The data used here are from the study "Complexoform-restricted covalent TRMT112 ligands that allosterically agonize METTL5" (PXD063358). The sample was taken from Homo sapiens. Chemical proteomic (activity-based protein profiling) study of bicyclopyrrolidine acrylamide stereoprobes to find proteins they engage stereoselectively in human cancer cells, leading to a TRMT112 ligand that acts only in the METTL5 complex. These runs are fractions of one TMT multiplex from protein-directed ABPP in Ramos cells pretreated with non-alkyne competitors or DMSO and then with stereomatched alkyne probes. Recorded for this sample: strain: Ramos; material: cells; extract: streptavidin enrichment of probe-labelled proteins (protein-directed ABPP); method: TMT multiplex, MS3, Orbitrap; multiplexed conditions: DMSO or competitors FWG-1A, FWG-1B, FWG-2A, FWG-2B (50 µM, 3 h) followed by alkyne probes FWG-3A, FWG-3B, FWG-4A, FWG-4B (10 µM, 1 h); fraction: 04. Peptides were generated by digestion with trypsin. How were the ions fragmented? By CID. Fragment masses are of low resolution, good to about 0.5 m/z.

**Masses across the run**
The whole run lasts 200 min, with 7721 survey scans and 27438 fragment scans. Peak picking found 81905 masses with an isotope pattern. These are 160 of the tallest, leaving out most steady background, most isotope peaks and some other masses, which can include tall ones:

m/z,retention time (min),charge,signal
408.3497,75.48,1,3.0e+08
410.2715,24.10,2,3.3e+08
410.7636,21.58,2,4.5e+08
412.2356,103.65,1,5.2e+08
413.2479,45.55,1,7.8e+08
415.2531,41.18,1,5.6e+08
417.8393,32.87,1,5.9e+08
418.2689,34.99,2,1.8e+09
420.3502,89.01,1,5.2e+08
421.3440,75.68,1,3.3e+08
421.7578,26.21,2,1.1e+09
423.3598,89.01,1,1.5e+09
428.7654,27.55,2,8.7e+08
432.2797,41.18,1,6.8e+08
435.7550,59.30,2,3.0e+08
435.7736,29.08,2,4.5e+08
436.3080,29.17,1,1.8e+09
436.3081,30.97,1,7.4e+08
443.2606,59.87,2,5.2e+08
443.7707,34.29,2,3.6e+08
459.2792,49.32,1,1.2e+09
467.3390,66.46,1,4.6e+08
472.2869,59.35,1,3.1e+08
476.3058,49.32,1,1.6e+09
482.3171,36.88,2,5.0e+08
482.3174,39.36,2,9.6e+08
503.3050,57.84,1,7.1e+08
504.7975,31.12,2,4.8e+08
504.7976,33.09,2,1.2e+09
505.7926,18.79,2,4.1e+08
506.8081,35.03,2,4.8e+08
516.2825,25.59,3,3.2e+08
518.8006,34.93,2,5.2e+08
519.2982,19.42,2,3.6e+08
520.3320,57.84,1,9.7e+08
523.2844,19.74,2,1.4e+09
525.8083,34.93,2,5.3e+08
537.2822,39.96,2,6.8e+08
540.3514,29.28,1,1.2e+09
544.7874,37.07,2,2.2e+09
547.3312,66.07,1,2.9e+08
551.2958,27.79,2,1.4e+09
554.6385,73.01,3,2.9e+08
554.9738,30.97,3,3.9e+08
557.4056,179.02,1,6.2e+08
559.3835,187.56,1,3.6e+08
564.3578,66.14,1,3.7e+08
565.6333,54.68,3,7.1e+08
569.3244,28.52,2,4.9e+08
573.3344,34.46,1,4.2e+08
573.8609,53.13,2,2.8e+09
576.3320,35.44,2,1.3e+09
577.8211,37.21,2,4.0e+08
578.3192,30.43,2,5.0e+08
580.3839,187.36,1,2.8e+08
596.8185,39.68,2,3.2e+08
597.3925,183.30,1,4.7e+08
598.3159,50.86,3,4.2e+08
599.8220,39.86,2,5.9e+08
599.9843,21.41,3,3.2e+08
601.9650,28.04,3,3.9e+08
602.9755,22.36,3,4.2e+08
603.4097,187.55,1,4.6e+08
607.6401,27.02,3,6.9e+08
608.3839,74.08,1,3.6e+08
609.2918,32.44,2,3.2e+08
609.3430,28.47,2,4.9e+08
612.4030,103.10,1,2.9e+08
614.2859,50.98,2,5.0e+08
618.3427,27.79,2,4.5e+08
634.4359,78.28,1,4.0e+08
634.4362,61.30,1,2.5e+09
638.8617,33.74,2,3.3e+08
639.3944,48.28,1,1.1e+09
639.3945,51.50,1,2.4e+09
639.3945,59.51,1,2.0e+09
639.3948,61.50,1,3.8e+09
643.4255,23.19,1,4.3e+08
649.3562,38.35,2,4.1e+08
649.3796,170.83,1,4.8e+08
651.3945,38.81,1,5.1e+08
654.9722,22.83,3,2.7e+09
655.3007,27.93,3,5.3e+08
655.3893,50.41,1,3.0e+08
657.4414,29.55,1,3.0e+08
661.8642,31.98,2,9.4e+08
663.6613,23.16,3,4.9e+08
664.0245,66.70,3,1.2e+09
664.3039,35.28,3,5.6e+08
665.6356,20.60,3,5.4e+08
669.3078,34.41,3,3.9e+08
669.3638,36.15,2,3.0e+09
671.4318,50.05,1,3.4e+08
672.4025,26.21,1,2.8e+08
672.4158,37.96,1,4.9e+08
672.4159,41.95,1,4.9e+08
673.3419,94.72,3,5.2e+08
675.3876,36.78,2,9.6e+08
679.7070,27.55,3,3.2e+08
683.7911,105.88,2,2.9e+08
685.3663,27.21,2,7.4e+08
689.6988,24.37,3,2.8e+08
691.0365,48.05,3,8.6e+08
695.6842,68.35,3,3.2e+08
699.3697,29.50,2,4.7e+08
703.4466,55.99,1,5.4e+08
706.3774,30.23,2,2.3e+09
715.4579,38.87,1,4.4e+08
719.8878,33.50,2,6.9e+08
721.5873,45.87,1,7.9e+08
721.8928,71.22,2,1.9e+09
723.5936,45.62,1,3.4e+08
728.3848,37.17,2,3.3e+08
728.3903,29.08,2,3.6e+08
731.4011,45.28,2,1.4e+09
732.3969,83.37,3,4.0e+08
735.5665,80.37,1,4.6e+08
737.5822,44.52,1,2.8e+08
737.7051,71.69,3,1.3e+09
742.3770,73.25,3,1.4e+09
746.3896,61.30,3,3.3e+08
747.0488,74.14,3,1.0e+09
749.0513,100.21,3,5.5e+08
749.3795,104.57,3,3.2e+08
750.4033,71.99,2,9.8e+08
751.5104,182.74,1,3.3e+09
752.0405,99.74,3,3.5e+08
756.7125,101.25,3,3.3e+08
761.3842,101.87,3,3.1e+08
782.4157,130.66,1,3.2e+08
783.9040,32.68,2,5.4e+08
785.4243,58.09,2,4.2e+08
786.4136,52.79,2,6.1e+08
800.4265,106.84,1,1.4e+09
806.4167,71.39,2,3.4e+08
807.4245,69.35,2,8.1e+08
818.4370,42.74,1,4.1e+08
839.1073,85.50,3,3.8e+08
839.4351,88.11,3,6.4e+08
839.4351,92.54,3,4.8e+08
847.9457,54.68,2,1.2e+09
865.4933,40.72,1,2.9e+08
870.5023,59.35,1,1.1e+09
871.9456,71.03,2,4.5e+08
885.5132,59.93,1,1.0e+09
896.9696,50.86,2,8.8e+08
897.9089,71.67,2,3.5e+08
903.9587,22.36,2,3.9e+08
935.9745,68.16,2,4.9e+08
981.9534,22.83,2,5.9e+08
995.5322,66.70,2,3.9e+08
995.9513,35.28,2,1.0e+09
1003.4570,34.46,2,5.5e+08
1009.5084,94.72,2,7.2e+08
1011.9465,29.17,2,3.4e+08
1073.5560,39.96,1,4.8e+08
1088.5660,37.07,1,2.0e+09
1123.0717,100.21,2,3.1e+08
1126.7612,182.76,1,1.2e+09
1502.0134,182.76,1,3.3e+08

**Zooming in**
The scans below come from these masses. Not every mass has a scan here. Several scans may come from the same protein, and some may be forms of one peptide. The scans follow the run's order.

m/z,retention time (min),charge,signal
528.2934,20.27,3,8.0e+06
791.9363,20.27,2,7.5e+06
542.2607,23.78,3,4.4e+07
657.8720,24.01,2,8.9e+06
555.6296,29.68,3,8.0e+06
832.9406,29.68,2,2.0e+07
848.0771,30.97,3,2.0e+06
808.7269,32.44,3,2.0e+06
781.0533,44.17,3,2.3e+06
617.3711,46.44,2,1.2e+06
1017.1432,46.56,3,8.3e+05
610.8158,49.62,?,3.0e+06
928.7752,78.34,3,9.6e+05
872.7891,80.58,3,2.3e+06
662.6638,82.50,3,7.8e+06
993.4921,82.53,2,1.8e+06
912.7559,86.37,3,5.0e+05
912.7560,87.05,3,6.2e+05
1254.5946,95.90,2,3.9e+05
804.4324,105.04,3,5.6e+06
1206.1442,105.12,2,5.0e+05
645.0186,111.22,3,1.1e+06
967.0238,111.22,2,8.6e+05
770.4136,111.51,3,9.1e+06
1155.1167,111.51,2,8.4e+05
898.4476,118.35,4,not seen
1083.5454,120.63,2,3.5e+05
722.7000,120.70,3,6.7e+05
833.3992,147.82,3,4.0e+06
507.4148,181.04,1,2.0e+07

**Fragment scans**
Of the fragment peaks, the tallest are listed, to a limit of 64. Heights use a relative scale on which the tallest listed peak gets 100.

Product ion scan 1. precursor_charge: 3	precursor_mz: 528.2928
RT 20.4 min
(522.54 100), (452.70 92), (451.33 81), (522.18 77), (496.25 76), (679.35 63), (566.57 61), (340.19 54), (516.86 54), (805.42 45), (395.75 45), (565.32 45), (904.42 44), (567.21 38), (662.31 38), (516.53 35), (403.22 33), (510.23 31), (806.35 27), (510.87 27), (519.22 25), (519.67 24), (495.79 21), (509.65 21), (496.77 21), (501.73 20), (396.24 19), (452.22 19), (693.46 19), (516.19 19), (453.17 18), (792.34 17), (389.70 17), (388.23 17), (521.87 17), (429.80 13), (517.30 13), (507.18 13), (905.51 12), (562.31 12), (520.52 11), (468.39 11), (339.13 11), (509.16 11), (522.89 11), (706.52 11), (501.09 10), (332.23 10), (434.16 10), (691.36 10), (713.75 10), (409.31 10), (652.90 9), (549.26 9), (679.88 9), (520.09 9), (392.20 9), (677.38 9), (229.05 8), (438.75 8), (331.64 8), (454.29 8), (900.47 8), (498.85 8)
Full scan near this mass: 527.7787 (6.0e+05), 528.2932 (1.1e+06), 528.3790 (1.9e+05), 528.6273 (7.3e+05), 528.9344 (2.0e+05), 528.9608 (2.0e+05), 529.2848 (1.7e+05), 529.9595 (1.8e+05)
Best match: (tmtpro)-EQDQVNNK(tmtpro)
Confidence: firm, 99%
Protein: Antigen peptide transporter 2 (TAP2, Q03519)
Matched peaks:
451.33,y1
565.32,y2
679.35,y3
340.19,y3(2+)
389.70,y4(2+)
562.31,b2
677.38,b3
805.42,b4
403.22,b4(2+)
904.42,b5
452.70,b5(2+)
510.23,b6(2+)
567.21,b7(2+)
522.54,parent-18(3+)
452.22,y1+i
806.35,b4+i
905.51,b5+i

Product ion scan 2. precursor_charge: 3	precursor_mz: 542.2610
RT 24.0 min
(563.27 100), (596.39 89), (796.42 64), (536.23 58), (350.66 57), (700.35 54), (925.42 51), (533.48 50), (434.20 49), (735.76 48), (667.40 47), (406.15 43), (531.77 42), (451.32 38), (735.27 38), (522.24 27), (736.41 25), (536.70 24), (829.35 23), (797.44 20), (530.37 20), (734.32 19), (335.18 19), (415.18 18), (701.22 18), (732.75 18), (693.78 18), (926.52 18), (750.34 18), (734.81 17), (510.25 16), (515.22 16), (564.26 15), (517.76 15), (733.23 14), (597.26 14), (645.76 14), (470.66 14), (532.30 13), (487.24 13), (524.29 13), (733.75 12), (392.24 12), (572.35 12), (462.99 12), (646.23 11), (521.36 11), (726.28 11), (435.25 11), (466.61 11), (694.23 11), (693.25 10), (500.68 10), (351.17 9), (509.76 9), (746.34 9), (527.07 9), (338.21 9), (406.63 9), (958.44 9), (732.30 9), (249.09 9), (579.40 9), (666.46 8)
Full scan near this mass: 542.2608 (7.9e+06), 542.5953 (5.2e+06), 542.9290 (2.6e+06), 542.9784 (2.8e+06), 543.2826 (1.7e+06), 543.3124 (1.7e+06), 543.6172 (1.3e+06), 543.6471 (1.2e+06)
Best match: (tmtpro)-SFGAEEHEVC(cam)R
Confidence: firm, 99%
Protein: Antigen peptide transporter 2 (TAP2, Q03519)
Matched peaks:
335.18,y2
434.20,y3
563.27,y4
700.35,y5
350.66,y5(2+)
829.35,y6
415.18,y6(2+)
958.44,y7
515.22,y8(2+)
392.24,b1
667.40,b4
796.42,b5
925.42,b6
531.77,b7(2+)
645.76,b9(2+)
596.39,b3 or b8(2+)
536.23,parent-18(3+)
435.25,y3+i
564.26,y4+i
701.22,y5+i
797.44,b5+i
926.52,b6+i

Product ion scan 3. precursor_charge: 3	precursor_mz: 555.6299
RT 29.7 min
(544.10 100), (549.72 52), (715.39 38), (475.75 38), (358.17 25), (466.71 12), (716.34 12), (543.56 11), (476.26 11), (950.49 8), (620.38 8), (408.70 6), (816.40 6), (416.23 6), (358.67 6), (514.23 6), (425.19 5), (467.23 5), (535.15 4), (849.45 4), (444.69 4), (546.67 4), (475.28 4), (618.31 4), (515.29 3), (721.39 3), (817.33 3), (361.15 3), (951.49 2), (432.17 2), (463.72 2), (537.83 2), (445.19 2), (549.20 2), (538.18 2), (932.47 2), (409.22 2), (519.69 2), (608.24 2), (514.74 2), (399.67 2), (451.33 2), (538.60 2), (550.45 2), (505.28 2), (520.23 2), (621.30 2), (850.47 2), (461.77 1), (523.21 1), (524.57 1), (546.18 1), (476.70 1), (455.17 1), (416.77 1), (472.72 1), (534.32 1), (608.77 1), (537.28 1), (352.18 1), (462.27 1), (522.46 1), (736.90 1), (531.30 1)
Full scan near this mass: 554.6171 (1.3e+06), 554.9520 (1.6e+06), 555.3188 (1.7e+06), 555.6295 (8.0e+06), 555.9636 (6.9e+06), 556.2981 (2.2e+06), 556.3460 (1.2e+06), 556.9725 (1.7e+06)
Best match: (tmtpro)-SIDTQTPSVQER
Confidence: firm, 99%
Protein: Glucocorticoid-induced transcript 1 protein (GLCCI1, Q86VQ1)
Matched peaks:
432.17,y3
618.31,y5
715.39,y6
358.17,y6(2+)
816.40,y7
408.70,y7(2+)
620.38,b3
721.39,b4
849.45,b5
950.49,b6
475.75,b6(2+)
466.71,b6-18(2+)
549.72,parent-18(3+)
621.30,b3+i
716.34,y6+i
817.33,y7+i
850.47,b5+i
951.49,b6+i

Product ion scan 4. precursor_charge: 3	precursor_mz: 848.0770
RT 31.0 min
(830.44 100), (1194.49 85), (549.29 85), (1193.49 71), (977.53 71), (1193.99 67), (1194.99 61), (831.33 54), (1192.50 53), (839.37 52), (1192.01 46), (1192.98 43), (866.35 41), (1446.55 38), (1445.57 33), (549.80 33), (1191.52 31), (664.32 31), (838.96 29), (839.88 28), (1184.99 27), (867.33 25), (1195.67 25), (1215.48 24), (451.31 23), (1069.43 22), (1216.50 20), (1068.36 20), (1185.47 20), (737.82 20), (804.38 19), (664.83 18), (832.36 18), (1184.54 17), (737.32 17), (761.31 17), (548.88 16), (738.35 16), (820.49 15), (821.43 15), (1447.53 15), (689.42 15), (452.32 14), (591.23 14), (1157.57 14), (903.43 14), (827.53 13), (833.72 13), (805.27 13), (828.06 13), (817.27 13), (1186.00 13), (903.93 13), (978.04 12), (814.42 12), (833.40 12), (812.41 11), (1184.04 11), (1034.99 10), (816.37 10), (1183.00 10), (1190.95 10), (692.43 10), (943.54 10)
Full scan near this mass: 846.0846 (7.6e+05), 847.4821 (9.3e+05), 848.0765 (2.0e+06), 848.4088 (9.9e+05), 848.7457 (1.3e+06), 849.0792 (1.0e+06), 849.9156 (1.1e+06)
Best match: (tmtpro)-K(tmtpro)SSADTEFSDEC(cam)TTAER
Confidence: firm, 99%
Protein: 3'-5' RNA helicase YTHDC2 (YTHDC2, Q9H6S0)
Matched peaks:
737.32,y6
866.35,y7
1068.36,y9
1215.48,y10
1445.57,y12
816.37,y14(2+)
549.29,b5(2+)
664.32,b7(2+)
737.82,b8(2+)
839.37,b10(2+)
1184.99,b16(2+)
903.43,y16(2+) or b11(2+)
867.33,y7+i
1216.50,y10+i

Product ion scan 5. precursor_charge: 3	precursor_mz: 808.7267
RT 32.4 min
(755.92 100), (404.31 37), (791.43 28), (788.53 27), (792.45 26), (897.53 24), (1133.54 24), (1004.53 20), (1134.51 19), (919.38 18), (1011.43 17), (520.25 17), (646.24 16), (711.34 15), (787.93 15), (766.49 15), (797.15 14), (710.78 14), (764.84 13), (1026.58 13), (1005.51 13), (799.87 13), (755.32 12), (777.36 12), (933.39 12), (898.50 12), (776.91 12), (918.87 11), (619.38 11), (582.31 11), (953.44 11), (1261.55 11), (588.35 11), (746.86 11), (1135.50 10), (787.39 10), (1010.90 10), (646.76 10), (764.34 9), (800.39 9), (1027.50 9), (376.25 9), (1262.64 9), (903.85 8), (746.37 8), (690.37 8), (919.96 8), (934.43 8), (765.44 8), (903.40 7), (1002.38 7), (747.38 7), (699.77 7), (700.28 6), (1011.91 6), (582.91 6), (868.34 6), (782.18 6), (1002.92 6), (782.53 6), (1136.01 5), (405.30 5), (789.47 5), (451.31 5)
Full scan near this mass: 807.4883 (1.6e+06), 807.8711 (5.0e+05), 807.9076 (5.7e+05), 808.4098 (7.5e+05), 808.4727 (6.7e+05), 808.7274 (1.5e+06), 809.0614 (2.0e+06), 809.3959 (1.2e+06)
Best match: (tmtpro)-VPSPPDEHQEAENAVSSGNR
Confidence: firm, 99%
Protein: Nucleolar and spindle-associated protein 1 (NUSAP1, Q9BXS6)
Matched peaks:
520.25,y5
619.38,y6
690.37,y7
933.39,y9
1004.53,y10
1133.54,y11
1261.55,y12
699.77,y13(2+)
764.34,y14(2+)
918.87,y17(2+)
1011.43,y19(2+)
404.31,b1
588.35,b3
782.53,b5
897.53,b6
1026.58,b7
582.31,b8(2+)
711.34,b10(2+)
746.86,b11(2+)
903.40,b14(2+)
787.39,y8-17
376.25,a1
953.44,y18-18(2+) or b15(2+)
405.30,b1+i
898.50,b6+i
934.43,y9+i
1005.51,y10+i
1027.50,b7+i
1134.51,y11+i
1262.64,y12+i

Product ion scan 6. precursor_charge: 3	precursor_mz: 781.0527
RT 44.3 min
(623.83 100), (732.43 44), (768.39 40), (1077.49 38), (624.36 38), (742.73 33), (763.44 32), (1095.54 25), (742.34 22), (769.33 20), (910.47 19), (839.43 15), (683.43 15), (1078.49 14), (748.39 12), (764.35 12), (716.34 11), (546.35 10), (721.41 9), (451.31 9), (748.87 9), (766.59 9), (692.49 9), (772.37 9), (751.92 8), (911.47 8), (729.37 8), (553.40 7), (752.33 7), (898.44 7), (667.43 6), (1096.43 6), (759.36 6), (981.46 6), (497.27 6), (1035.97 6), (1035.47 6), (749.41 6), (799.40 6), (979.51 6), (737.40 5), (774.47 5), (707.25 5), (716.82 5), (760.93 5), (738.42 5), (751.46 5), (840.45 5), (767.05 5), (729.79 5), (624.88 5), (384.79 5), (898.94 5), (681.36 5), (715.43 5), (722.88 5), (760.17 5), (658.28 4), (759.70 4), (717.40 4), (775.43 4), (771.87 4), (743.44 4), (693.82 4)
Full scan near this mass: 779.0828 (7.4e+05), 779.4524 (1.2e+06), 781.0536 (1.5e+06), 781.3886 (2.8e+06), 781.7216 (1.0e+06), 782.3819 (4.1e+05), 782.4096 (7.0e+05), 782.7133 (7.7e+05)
Best match: (tmtpro)-GPSPSS(ph)PTPPAAAAPAEQAPR
Confidence: fair, 65%
Also possible: (tmtpro)-GPSPS(ph)SPTPPAAAAPAEQAPR - speculative, 20%; anything else - speculative, 15%
Protein: Glucocorticoid-induced transcript 1 protein (GLCCI1, Q86VQ1)
Matched peaks for the leading candidate:
768.39,y7
839.43,y8
910.47,y9
981.46,y10
623.83,y13(2+)
722.88,y15(2+)
898.44,y18(2+)
546.35,b3
1095.54,b8
716.34,b12(2+)
751.92,b13(2+)
799.40,b6-98
1077.49,b8-18
667.43,b12-98(2+)
742.73,b13-18(2+)
748.39,parent-98(3+)
769.33,y7+i
840.45,y8+i
911.47,y9+i
1078.49,b8-18+i
1096.43,b8+i

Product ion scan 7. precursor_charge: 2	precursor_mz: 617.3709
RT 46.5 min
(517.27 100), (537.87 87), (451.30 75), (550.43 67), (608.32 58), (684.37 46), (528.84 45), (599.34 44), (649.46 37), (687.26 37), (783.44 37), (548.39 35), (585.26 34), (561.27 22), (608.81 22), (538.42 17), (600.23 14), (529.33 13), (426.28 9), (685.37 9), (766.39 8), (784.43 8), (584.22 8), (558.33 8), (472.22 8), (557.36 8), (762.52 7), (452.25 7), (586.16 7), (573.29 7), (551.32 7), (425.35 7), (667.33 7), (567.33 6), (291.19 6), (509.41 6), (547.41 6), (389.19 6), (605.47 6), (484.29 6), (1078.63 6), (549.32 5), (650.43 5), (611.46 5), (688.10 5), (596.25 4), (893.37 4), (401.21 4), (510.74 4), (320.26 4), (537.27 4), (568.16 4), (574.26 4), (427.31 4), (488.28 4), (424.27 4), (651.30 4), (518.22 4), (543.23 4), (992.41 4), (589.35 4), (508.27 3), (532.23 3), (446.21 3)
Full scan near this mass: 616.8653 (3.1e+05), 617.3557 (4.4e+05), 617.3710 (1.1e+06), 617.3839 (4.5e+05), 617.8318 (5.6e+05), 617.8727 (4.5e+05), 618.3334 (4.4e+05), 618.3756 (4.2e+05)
Best match: NVEEIVVK(tmtpro)
Confidence: firm, 99%
Protein: HEAT repeat-containing protein 1 (HEATR1, Q9H583) (or a close relative)
Matched peaks:
451.30,y1
550.43,y2
649.46,y3
762.52,y4
472.22,b4
585.26,b5
684.37,b6
783.44,b7
567.33,b5-18
667.33,b6-17
766.39,b7-17
608.32,parent-18(2+)
452.25,y1+i
551.32,y2+i
586.16,b5+i
650.43,y3+i
685.37,b6+i
784.43,b7+i

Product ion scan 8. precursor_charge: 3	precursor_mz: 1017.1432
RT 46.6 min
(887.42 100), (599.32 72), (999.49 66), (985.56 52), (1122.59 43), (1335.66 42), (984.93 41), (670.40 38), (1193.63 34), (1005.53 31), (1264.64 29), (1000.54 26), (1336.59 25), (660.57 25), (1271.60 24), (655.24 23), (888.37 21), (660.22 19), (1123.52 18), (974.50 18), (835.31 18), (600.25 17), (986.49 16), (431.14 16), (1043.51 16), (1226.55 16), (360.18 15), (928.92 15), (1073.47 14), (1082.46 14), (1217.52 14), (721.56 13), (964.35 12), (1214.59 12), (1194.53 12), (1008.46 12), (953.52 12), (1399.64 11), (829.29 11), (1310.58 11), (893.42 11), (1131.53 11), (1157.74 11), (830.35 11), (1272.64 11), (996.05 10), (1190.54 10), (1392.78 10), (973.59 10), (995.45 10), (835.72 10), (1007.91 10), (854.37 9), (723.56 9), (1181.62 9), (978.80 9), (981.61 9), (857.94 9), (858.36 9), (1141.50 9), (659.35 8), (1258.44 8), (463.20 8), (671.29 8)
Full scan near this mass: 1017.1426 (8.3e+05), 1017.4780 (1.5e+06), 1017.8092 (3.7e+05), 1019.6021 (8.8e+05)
Best match: unknown

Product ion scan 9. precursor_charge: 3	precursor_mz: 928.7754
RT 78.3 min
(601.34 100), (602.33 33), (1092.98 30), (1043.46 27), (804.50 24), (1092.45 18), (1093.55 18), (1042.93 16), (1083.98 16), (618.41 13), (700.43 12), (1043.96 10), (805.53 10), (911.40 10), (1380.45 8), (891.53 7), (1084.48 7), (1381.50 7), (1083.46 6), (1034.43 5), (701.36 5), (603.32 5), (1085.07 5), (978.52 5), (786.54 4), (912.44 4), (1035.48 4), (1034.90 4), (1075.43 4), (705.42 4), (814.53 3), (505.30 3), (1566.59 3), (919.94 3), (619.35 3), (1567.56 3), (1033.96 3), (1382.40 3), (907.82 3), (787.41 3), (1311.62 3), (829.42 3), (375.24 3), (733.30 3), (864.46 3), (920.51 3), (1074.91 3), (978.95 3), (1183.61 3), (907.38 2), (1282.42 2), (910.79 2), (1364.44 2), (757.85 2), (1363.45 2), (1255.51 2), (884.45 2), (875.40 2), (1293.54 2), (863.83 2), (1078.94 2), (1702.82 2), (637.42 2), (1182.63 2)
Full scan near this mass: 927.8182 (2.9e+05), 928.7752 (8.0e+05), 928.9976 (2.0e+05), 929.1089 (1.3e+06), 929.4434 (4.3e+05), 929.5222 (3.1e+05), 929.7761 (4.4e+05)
Best match: (tmtpro)-SLLSVSSGM(ox)EGDNEDNEVPEVTR
Confidence: firm, 99%
Protein: Phosphoinositide 3-kinase adapter protein 1 (PIK3AP1, Q6ZUJ8)
Matched peaks:
375.24,y3
601.34,y5
700.43,y6
829.42,y7
875.40,y15(2+)
1083.98,y20(2+)
505.30,b2
618.41,b3
705.42,b4
804.50,b5
891.53,b6
978.52,b7
1182.63,b9
1311.62,b10
863.83,b14(2+)
1043.46,b17(2+)
1092.98,b18(2+)
786.54,b5-18
1033.96,b17-18(2+)
602.33,y5+i
619.35,b3+i
701.36,y6+i
805.53,b5+i

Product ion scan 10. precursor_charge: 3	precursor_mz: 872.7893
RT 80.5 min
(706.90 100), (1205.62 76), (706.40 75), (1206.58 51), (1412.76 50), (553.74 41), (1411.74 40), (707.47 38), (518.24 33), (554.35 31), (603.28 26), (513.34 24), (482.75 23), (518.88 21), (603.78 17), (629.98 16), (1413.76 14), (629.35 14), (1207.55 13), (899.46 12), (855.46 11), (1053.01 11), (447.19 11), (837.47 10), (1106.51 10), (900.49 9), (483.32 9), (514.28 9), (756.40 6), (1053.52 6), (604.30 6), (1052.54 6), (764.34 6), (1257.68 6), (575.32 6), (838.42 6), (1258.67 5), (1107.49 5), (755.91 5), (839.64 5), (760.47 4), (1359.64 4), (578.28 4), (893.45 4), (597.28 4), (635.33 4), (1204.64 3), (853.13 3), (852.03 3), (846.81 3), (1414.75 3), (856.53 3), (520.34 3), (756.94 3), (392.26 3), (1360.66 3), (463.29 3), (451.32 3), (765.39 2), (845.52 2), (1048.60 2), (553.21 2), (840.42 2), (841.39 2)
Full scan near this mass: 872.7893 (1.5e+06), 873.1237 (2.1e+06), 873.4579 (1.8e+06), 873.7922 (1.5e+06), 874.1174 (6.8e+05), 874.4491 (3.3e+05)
Best match: (tmtpro)-SADGEEAAAVPGPPPEPQVPQLR
Confidence: firm, 99%
Protein: Protein phosphatase 1 regulatory subunit 35 (PPP1R35, Q8TAP8)
Matched peaks:
513.34,y4
837.47,y7
1257.68,y11
629.35,y11(2+)
1411.74,y13
706.40,y13(2+)
755.91,y14(2+)
392.26,b1
463.29,b2
578.28,b3
635.33,b4
764.34,b5
893.45,b6
447.19,b6(2+)
482.75,b7(2+)
518.24,b8(2+)
1106.51,b9
553.74,b9(2+)
1205.62,b10
603.28,b10(2+)
1359.64,b12
1053.01,b19(2+)
514.28,y4+i
765.39,b5+i
838.42,y7+i
1107.49,b9+i
1206.58,b10+i
1258.67,y11+i
1360.66,b12+i

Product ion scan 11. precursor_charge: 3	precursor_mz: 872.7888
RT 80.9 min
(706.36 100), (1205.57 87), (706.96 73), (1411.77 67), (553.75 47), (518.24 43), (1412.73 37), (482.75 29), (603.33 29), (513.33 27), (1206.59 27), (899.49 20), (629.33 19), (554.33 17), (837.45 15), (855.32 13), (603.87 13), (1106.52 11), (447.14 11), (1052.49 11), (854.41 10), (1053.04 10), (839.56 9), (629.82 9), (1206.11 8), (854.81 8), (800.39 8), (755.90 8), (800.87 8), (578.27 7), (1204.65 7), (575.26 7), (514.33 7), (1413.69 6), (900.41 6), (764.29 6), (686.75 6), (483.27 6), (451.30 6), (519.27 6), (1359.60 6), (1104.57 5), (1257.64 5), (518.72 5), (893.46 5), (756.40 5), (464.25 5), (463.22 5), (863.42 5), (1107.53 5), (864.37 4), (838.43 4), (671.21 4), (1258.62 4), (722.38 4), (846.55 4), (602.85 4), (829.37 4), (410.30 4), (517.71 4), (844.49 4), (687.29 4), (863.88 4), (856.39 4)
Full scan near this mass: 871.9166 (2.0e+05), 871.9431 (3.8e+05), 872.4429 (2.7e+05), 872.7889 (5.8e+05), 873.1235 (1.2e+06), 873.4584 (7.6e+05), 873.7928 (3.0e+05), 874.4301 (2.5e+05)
The same precursor as scan 10 and at about the same time. Recurring here: that scan's b12, y4, y7, y11, y11(2+), y13, y13(2+) and y14(2+).
Best match: (tmtpro)-SADGEEAAAVPGPPPEPQVPQLR
Confidence: good, 90%
Protein: Protein phosphatase 1 regulatory subunit 35 (PPP1R35, Q8TAP8)
Matched peaks:
513.33,y4
837.45,y7
1257.64,y11
629.33,y11(2+)
1411.77,y13
706.36,y13(2+)
755.90,y14(2+)
463.22,b2
578.27,b3
764.29,b5
893.46,b6
482.75,b7(2+)
518.24,b8(2+)
1106.52,b9
553.75,b9(2+)
1205.57,b10
603.33,b10(2+)
1359.60,b12
1052.49,b19(2+)
722.38,y6-18
514.33,y4+i
838.43,y7+i
1107.53,b9+i
1258.62,y11+i
1412.73,y13+i

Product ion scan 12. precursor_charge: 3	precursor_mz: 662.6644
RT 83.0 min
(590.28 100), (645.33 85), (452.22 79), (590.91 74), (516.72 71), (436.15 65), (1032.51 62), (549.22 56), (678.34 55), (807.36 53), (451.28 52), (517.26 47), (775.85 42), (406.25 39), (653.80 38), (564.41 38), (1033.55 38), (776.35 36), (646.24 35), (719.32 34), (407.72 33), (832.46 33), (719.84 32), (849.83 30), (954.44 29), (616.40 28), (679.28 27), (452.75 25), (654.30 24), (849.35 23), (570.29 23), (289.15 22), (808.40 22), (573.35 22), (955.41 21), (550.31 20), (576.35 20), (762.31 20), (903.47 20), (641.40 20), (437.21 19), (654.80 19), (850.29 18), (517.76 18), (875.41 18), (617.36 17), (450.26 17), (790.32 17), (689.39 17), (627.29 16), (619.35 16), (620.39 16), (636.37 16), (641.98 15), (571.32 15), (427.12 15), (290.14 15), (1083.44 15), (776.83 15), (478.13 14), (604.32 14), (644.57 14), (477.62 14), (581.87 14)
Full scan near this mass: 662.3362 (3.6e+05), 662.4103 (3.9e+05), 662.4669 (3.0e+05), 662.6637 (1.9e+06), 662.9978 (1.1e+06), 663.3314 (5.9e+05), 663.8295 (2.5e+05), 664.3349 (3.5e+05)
Best match: (tmtpro)-TPLSEAEFEEIM(ox)NR
Confidence: firm, 99%
Protein: Cleavage and polyadenylation specificity factor subunit 6 (CPSF6, Q16630)
Matched peaks:
289.15,y2
436.15,y3
549.22,y4
678.34,y5
807.36,y6
954.44,y7
477.62,y7(2+)
1083.44,y8
406.25,b1
616.40,b3
832.46,b5
903.47,b6
1032.51,b7
516.72,b7(2+)
590.28,b8(2+)
719.32,b10(2+)
775.85,b11(2+)
849.35,b12(2+)
790.32,y6-17
437.21,y3+i
550.31,y4+i
679.28,y5+i
808.40,y6+i
955.41,y7+i
1033.55,b7+i

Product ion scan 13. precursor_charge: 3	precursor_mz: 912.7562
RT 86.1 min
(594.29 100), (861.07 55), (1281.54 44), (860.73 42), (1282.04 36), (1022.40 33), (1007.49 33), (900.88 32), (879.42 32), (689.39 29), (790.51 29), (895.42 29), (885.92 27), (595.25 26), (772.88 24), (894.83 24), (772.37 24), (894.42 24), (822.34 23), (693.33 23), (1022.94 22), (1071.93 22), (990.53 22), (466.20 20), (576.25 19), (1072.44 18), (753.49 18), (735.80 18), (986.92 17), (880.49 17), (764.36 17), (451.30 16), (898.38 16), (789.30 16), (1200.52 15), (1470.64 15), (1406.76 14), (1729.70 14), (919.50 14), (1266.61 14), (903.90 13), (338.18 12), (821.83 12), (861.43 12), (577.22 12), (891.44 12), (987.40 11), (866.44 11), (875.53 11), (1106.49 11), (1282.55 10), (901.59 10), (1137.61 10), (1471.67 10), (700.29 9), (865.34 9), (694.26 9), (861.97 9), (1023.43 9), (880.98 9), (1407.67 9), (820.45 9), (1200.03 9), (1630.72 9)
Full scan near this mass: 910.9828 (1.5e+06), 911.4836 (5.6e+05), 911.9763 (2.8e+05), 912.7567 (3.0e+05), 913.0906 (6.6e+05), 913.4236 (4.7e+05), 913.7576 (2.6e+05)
Best match: (tmtpro)-DGVLTEAM(ox)M(ox)DAC(cam)VQDAVQQYR
Confidence: firm, 99%
Protein: ATPase family AAA domain-containing protein 3B (ATAD3B, Q5T9A4)
Matched peaks:
338.18,y2
466.20,y3
594.29,y4
693.33,y5
764.36,y6
879.42,y7
1007.49,y8
1106.49,y9
1266.61,y10
689.39,b4
790.51,b5
919.50,b6
990.53,b7
1137.61,b8
700.29,b10(2+)
1470.64,b11
735.80,b11(2+)
1630.72,b12
986.92,b15(2+)
1022.40,b16(2+)
1200.52,b19(2+)
1281.54,b20(2+)
861.43,y7-18
772.37,b5-18
576.25,b3 or y4-18
900.88,y15-18(2+) or y15-17(2+)
1071.93,b17(2+) or y18-18(2+)
1729.70,b13 or y14-17
595.25,y4+i
694.26,y5+i
880.49,y7+i
1471.67,b11+i

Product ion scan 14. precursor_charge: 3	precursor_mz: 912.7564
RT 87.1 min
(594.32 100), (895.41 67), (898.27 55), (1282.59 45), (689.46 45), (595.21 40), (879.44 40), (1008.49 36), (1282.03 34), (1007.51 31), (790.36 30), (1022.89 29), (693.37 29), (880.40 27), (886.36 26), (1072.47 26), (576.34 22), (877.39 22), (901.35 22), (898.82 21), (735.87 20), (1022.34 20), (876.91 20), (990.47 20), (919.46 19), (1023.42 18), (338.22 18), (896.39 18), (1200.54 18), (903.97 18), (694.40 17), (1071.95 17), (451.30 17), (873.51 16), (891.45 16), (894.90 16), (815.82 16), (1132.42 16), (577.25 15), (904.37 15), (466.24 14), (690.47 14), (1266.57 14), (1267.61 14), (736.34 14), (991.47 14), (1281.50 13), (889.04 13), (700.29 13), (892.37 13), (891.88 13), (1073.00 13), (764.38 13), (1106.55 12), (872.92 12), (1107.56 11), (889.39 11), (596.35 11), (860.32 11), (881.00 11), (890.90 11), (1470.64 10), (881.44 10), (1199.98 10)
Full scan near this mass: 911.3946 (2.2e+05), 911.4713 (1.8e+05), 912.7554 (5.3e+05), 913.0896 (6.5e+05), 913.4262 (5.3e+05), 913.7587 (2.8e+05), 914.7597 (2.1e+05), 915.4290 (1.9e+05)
Same precursor as scan 13. Shared peaks include scan 13's y3, y4, y5, y6, y7, y8, y9 and y10.
Best match: (tmtpro)-DGVLTEAM(ox)M(ox)DAC(cam)VQDAVQQYR
Confidence: firm, 99%
Protein: ATPase family AAA domain-containing protein 3B (ATAD3B, Q5T9A4)
Matched peaks:
338.22,y2
466.24,y3
594.32,y4
693.37,y5
764.38,y6
879.44,y7
1007.51,y8
1106.55,y9
1266.57,y10
576.34,b3
689.46,b4
790.36,b5
919.46,b6
700.29,b10(2+)
1470.64,b11
735.87,b11(2+)
815.82,b12(2+)
1200.54,b19(2+)
1282.03,b20(2+)
990.47,b7 or y8-17
1071.95,b17(2+) or y18-18(2+)
595.21,y4+i
690.47,b4+i
880.40,y7+i
1267.61,y10+i

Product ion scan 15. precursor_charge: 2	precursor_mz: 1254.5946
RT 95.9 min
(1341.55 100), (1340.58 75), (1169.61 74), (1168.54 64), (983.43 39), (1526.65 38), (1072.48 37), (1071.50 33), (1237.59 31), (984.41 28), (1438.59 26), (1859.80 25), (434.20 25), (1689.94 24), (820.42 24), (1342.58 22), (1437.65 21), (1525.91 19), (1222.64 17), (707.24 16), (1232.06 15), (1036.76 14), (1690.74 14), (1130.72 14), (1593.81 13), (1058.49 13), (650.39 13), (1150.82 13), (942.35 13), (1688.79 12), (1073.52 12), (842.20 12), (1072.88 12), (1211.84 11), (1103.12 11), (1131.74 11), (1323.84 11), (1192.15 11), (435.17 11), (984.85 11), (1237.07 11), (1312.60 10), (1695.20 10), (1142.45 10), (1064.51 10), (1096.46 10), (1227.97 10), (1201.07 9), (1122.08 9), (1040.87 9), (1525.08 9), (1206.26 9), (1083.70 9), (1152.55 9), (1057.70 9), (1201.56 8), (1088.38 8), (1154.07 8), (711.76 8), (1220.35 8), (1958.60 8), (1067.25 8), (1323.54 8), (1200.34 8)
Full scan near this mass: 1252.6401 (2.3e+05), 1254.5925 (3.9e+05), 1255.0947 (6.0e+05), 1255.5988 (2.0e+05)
Best match: (tmtpro)-ESEGLYGQPGDETYQDIFR
Confidence: firm, 99%
Protein: Arf-GAP with coiled-coil, ANK repeat and PH domain-containing protein 2 (ACAP2, Q15057)
Matched peaks:
942.35,y7
1071.50,y8
1340.58,y11
1688.79,y14
434.20,b1
650.39,b3
707.24,b4
820.42,b5
983.43,b6
1168.54,b8
1437.65,b11
1323.54,y11-17
1237.59,a9
984.41,b6+i

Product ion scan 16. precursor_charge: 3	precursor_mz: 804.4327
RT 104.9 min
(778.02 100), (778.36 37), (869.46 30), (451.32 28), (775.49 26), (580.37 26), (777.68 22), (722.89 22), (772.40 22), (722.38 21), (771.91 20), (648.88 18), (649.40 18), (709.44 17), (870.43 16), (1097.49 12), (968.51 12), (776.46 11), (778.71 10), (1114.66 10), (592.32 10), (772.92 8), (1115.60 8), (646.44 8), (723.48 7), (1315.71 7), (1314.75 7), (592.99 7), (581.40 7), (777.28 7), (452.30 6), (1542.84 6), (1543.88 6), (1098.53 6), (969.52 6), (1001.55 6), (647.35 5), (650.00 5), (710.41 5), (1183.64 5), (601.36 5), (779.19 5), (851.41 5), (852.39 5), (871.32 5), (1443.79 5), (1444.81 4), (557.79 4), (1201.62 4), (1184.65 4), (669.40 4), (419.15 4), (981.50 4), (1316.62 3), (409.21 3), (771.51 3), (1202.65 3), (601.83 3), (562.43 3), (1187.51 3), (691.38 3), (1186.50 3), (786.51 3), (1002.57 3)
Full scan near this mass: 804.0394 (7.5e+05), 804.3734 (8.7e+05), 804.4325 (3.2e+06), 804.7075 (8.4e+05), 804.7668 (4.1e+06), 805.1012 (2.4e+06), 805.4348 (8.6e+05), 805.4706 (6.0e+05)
Best match: (tmtpro)-EIVEPELSIEVC(cam)EEK(tmtpro)
Confidence: firm, 99%
Protein: Cytoskeleton-associated protein 5 (CKAP5, Q14008)
Matched peaks:
451.32,y1
580.37,y2
709.44,y3
869.46,y4
968.51,y5
1097.49,y6
649.40,y8(2+)
646.44,b3
775.49,b4
1001.55,b6
1114.66,b7
557.79,b7(2+)
1201.62,b8
601.36,b8(2+)
1314.75,b9
1443.79,b10
722.89,b10(2+)
1542.84,b11
772.40,b11(2+)
562.43,y2-18
691.38,y3-18
851.41,y4-18
1183.64,b8-18
592.32,b8-18(2+)
648.88,b9-18(2+)
452.30,y1+i
581.40,y2+i
710.41,y3+i
776.46,b4+i
870.43,y4+i
969.52,y5+i
1002.57,b6+i
1098.53,y6+i
1115.60,b7+i
1184.65,b8-18+i
1202.65,b8+i
1315.71,b9+i
1444.81,b10+i
1543.88,b11+i

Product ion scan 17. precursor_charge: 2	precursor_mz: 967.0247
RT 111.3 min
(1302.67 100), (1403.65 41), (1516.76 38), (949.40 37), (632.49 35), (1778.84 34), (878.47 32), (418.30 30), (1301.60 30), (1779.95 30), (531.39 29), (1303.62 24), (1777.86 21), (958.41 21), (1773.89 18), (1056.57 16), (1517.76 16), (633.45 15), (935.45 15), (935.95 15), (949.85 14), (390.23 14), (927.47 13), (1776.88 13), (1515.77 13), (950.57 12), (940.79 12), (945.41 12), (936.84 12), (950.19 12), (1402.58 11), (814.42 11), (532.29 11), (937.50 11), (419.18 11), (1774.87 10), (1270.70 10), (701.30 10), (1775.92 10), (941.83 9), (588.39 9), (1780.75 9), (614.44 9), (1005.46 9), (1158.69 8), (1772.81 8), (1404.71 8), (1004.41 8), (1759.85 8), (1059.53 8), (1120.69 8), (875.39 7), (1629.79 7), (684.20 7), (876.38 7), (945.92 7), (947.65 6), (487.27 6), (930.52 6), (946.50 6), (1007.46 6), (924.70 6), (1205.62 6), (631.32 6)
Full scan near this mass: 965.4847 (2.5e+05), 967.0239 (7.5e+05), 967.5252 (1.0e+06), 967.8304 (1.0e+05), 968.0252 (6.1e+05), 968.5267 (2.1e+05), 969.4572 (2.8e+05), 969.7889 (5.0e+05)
Best match: (tmtpro)-LLTPAEEVLTEEER
Confidence: firm, 99%
Protein: Transport and Golgi organization protein 6 homolog (TANGO6, Q9C0B7)
Matched peaks:
875.39,y7
1004.41,y8
1301.60,y11
1402.58,y12
1515.77,y13
418.30,b1
531.39,b2
632.49,b3
1270.70,b9
1629.79,b12
614.44,b3-18
390.23,a1
419.18,b1+i
532.29,b2+i
633.45,b3+i

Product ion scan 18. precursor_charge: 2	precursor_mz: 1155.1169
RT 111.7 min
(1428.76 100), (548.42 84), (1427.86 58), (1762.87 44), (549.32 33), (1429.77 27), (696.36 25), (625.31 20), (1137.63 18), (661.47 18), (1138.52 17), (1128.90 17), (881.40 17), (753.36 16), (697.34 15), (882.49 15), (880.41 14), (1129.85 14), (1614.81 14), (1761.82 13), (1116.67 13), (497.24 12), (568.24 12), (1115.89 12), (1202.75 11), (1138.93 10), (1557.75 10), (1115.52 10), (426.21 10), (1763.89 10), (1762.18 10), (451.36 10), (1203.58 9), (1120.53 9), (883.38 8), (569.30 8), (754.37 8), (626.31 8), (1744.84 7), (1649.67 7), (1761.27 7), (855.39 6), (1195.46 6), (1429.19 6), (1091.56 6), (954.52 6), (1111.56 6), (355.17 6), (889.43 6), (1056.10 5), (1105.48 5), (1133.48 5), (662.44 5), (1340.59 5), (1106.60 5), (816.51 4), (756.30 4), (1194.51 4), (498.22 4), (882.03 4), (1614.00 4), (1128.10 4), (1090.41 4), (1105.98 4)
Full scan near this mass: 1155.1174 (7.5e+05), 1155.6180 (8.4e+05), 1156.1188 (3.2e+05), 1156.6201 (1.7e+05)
Best match: (ac)-AAAVAAAGAGEPQSPDELLPK(tmtpro)
Confidence: firm, 99%
Protein: Mitochondrial import receptor subunit TOM22 homolog (TOMM22, Q9NS69)
Matched peaks:
451.36,y1
548.42,y2
661.47,y3
1115.52,y7
1202.75,y8
1427.86,y10
1614.00,y12
355.17,b4
426.21,b5
497.24,b6
568.24,b7
625.31,b8
696.36,b9
753.36,b10
1194.51,b14
1761.82,b19
1744.84,b19-17
498.22,b6+i
549.32,y2+i
626.31,b8+i
662.44,y3+i
754.37,b10+i
1203.58,y8+i

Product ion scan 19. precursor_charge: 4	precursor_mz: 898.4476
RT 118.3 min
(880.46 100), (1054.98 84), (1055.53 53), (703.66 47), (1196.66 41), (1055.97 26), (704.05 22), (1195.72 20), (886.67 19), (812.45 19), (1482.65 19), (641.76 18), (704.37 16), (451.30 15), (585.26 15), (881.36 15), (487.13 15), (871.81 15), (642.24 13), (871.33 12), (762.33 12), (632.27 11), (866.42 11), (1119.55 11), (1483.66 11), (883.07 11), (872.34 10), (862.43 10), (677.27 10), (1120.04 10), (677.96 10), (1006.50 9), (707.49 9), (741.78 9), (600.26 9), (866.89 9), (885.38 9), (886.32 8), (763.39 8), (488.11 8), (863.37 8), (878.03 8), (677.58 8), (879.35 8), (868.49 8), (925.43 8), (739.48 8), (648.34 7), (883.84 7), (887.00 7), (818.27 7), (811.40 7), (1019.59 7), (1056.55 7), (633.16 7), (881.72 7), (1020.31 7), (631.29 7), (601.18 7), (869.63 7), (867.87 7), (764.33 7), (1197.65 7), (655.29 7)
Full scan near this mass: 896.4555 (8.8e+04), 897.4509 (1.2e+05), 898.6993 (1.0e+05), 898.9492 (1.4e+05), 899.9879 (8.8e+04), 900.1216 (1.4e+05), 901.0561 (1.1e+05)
Best match: (tmtpro)-DAAAEYDELAEPQDFQDDPDIIAFRK(tmtpro)
Confidence: good, 90%
Protein: Dynactin subunit 4 (DCTN4, Q9UJW0)
Matched peaks:
451.30,y1
632.27,y8(2+)
811.40,y11(2+)
1006.50,y14(2+)
1054.98,y15(2+)
703.66,y15(3+)
1119.55,y16(2+)
762.33,b5
925.43,b6
1482.65,b11
1483.66,b11+i

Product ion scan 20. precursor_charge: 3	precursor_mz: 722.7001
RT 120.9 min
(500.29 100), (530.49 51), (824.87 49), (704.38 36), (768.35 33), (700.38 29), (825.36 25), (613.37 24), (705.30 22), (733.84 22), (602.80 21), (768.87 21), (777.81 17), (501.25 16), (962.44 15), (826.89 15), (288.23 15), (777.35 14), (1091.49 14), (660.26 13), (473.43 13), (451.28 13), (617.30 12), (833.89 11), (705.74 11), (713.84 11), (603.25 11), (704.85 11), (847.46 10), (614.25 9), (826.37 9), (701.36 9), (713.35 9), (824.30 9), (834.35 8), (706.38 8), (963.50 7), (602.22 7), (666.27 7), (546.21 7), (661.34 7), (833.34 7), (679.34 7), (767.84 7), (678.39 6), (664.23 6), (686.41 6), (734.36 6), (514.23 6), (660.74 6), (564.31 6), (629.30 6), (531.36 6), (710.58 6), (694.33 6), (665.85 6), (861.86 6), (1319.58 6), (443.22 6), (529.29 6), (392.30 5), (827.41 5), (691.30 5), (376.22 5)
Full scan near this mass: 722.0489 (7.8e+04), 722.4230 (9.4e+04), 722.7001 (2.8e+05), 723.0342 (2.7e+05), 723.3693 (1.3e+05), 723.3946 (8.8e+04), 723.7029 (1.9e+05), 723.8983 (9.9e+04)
Best match: (tmtpro)-ALQEDDDLDFSLPDIR
Confidence: firm, 99%
Protein: Forkhead box protein N3 (FOXN3, O00409)
Matched peaks:
288.23,y2
500.29,y4
613.37,y5
700.38,y6
847.46,y7
962.44,y8
376.22,b1
617.30,b3
1091.49,b7
602.80,b8(2+)
1319.58,b9
660.26,b9(2+)
733.84,b10(2+)
777.81,b11(2+)
833.89,b12(2+)
529.29,y9-18(2+)
768.35,b11-18(2+)
824.87,b12-18(2+)
501.25,y4+i
614.25,y5+i
701.36,y6+i
963.50,y8+i

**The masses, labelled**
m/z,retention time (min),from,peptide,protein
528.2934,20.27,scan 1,(tmtpro)-EQDQVNNK(tmtpro),TAP2
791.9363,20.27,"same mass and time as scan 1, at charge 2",(tmtpro)-EQDQVNNK(tmtpro),TAP2
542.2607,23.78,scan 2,(tmtpro)-SFGAEEHEVC(cam)R,TAP2
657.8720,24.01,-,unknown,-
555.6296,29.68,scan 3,(tmtpro)-SIDTQTPSVQER,GLCCI1
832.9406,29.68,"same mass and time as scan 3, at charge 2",(tmtpro)-SIDTQTPSVQER,GLCCI1
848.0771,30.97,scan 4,(tmtpro)-K(tmtpro)SSADTEFSDEC(cam)TTAER,YTHDC2
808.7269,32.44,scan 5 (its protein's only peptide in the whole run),(tmtpro)-VPSPPDEHQEAENAVSSGNR,NUSAP1 (rests on one peptide)
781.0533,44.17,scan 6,(tmtpro)-GPSPSS(ph)PTPPAAAAPAEQAPR (site uncertain),GLCCI1
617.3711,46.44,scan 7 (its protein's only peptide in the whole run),NVEEIVVK(tmtpro),HEATR1 (or a close relative) (rests on one peptide)
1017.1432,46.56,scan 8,unknown,-
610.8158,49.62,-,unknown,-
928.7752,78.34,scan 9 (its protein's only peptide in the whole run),(tmtpro)-SLLSVSSGM(ox)EGDNEDNEVPEVTR,PIK3AP1 (rests on one peptide)
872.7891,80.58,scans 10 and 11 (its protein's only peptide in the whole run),(tmtpro)-SADGEEAAAVPGPPPEPQVPQLR,PPP1R35 (rests on one peptide)
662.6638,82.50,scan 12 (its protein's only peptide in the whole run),(tmtpro)-TPLSEAEFEEIM(ox)NR,CPSF6 (rests on one peptide)
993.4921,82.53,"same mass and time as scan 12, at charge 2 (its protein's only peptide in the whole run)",(tmtpro)-TPLSEAEFEEIM(ox)NR,CPSF6 (rests on one peptide)
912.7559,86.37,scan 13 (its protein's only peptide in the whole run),(tmtpro)-DGVLTEAM(ox)M(ox)DAC(cam)VQDAVQQYR,ATAD3B (rests on one peptide)
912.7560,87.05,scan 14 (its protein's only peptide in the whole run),(tmtpro)-DGVLTEAM(ox)M(ox)DAC(cam)VQDAVQQYR,ATAD3B (rests on one peptide)
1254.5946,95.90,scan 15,(tmtpro)-ESEGLYGQPGDETYQDIFR,ACAP2
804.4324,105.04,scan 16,(tmtpro)-EIVEPELSIEVC(cam)EEK(tmtpro),CKAP5
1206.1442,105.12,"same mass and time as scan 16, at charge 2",(tmtpro)-EIVEPELSIEVC(cam)EEK(tmtpro),CKAP5
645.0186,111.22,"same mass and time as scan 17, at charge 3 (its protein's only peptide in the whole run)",(tmtpro)-LLTPAEEVLTEEER,TANGO6 (rests on one peptide)
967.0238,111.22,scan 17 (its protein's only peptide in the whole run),(tmtpro)-LLTPAEEVLTEEER,TANGO6 (rests on one peptide)
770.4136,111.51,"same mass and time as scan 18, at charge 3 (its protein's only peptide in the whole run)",(ac)-AAAVAAAGAGEPQSPDELLPK(tmtpro),TOMM22 (rests on one peptide)
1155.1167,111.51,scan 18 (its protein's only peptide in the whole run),(ac)-AAAVAAAGAGEPQSPDELLPK(tmtpro),TOMM22 (rests on one peptide)
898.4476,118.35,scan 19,(tmtpro)-DAAAEYDELAEPQDFQDDPDIIAFRK(tmtpro),DCTN4
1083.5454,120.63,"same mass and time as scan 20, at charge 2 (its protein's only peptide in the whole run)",(tmtpro)-ALQEDDDLDFSLPDIR,FOXN3 (rests on one peptide)
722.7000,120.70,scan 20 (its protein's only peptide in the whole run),(tmtpro)-ALQEDDDLDFSLPDIR,FOXN3 (rests on one peptide)
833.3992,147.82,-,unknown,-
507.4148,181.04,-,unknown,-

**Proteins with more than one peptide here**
- Scans 1 and 2: 2 peptides of Antigen peptide transporter 2 (TAP2, Q03519). These scans cover residues 128-135 and 344-354 of its 686 residues.
- Scans 3 and 6: 2 peptides of Glucocorticoid-induced transcript 1 protein (GLCCI1, Q86VQ1). These scans cover residues 103-123 and 345-356 of its 547 residues.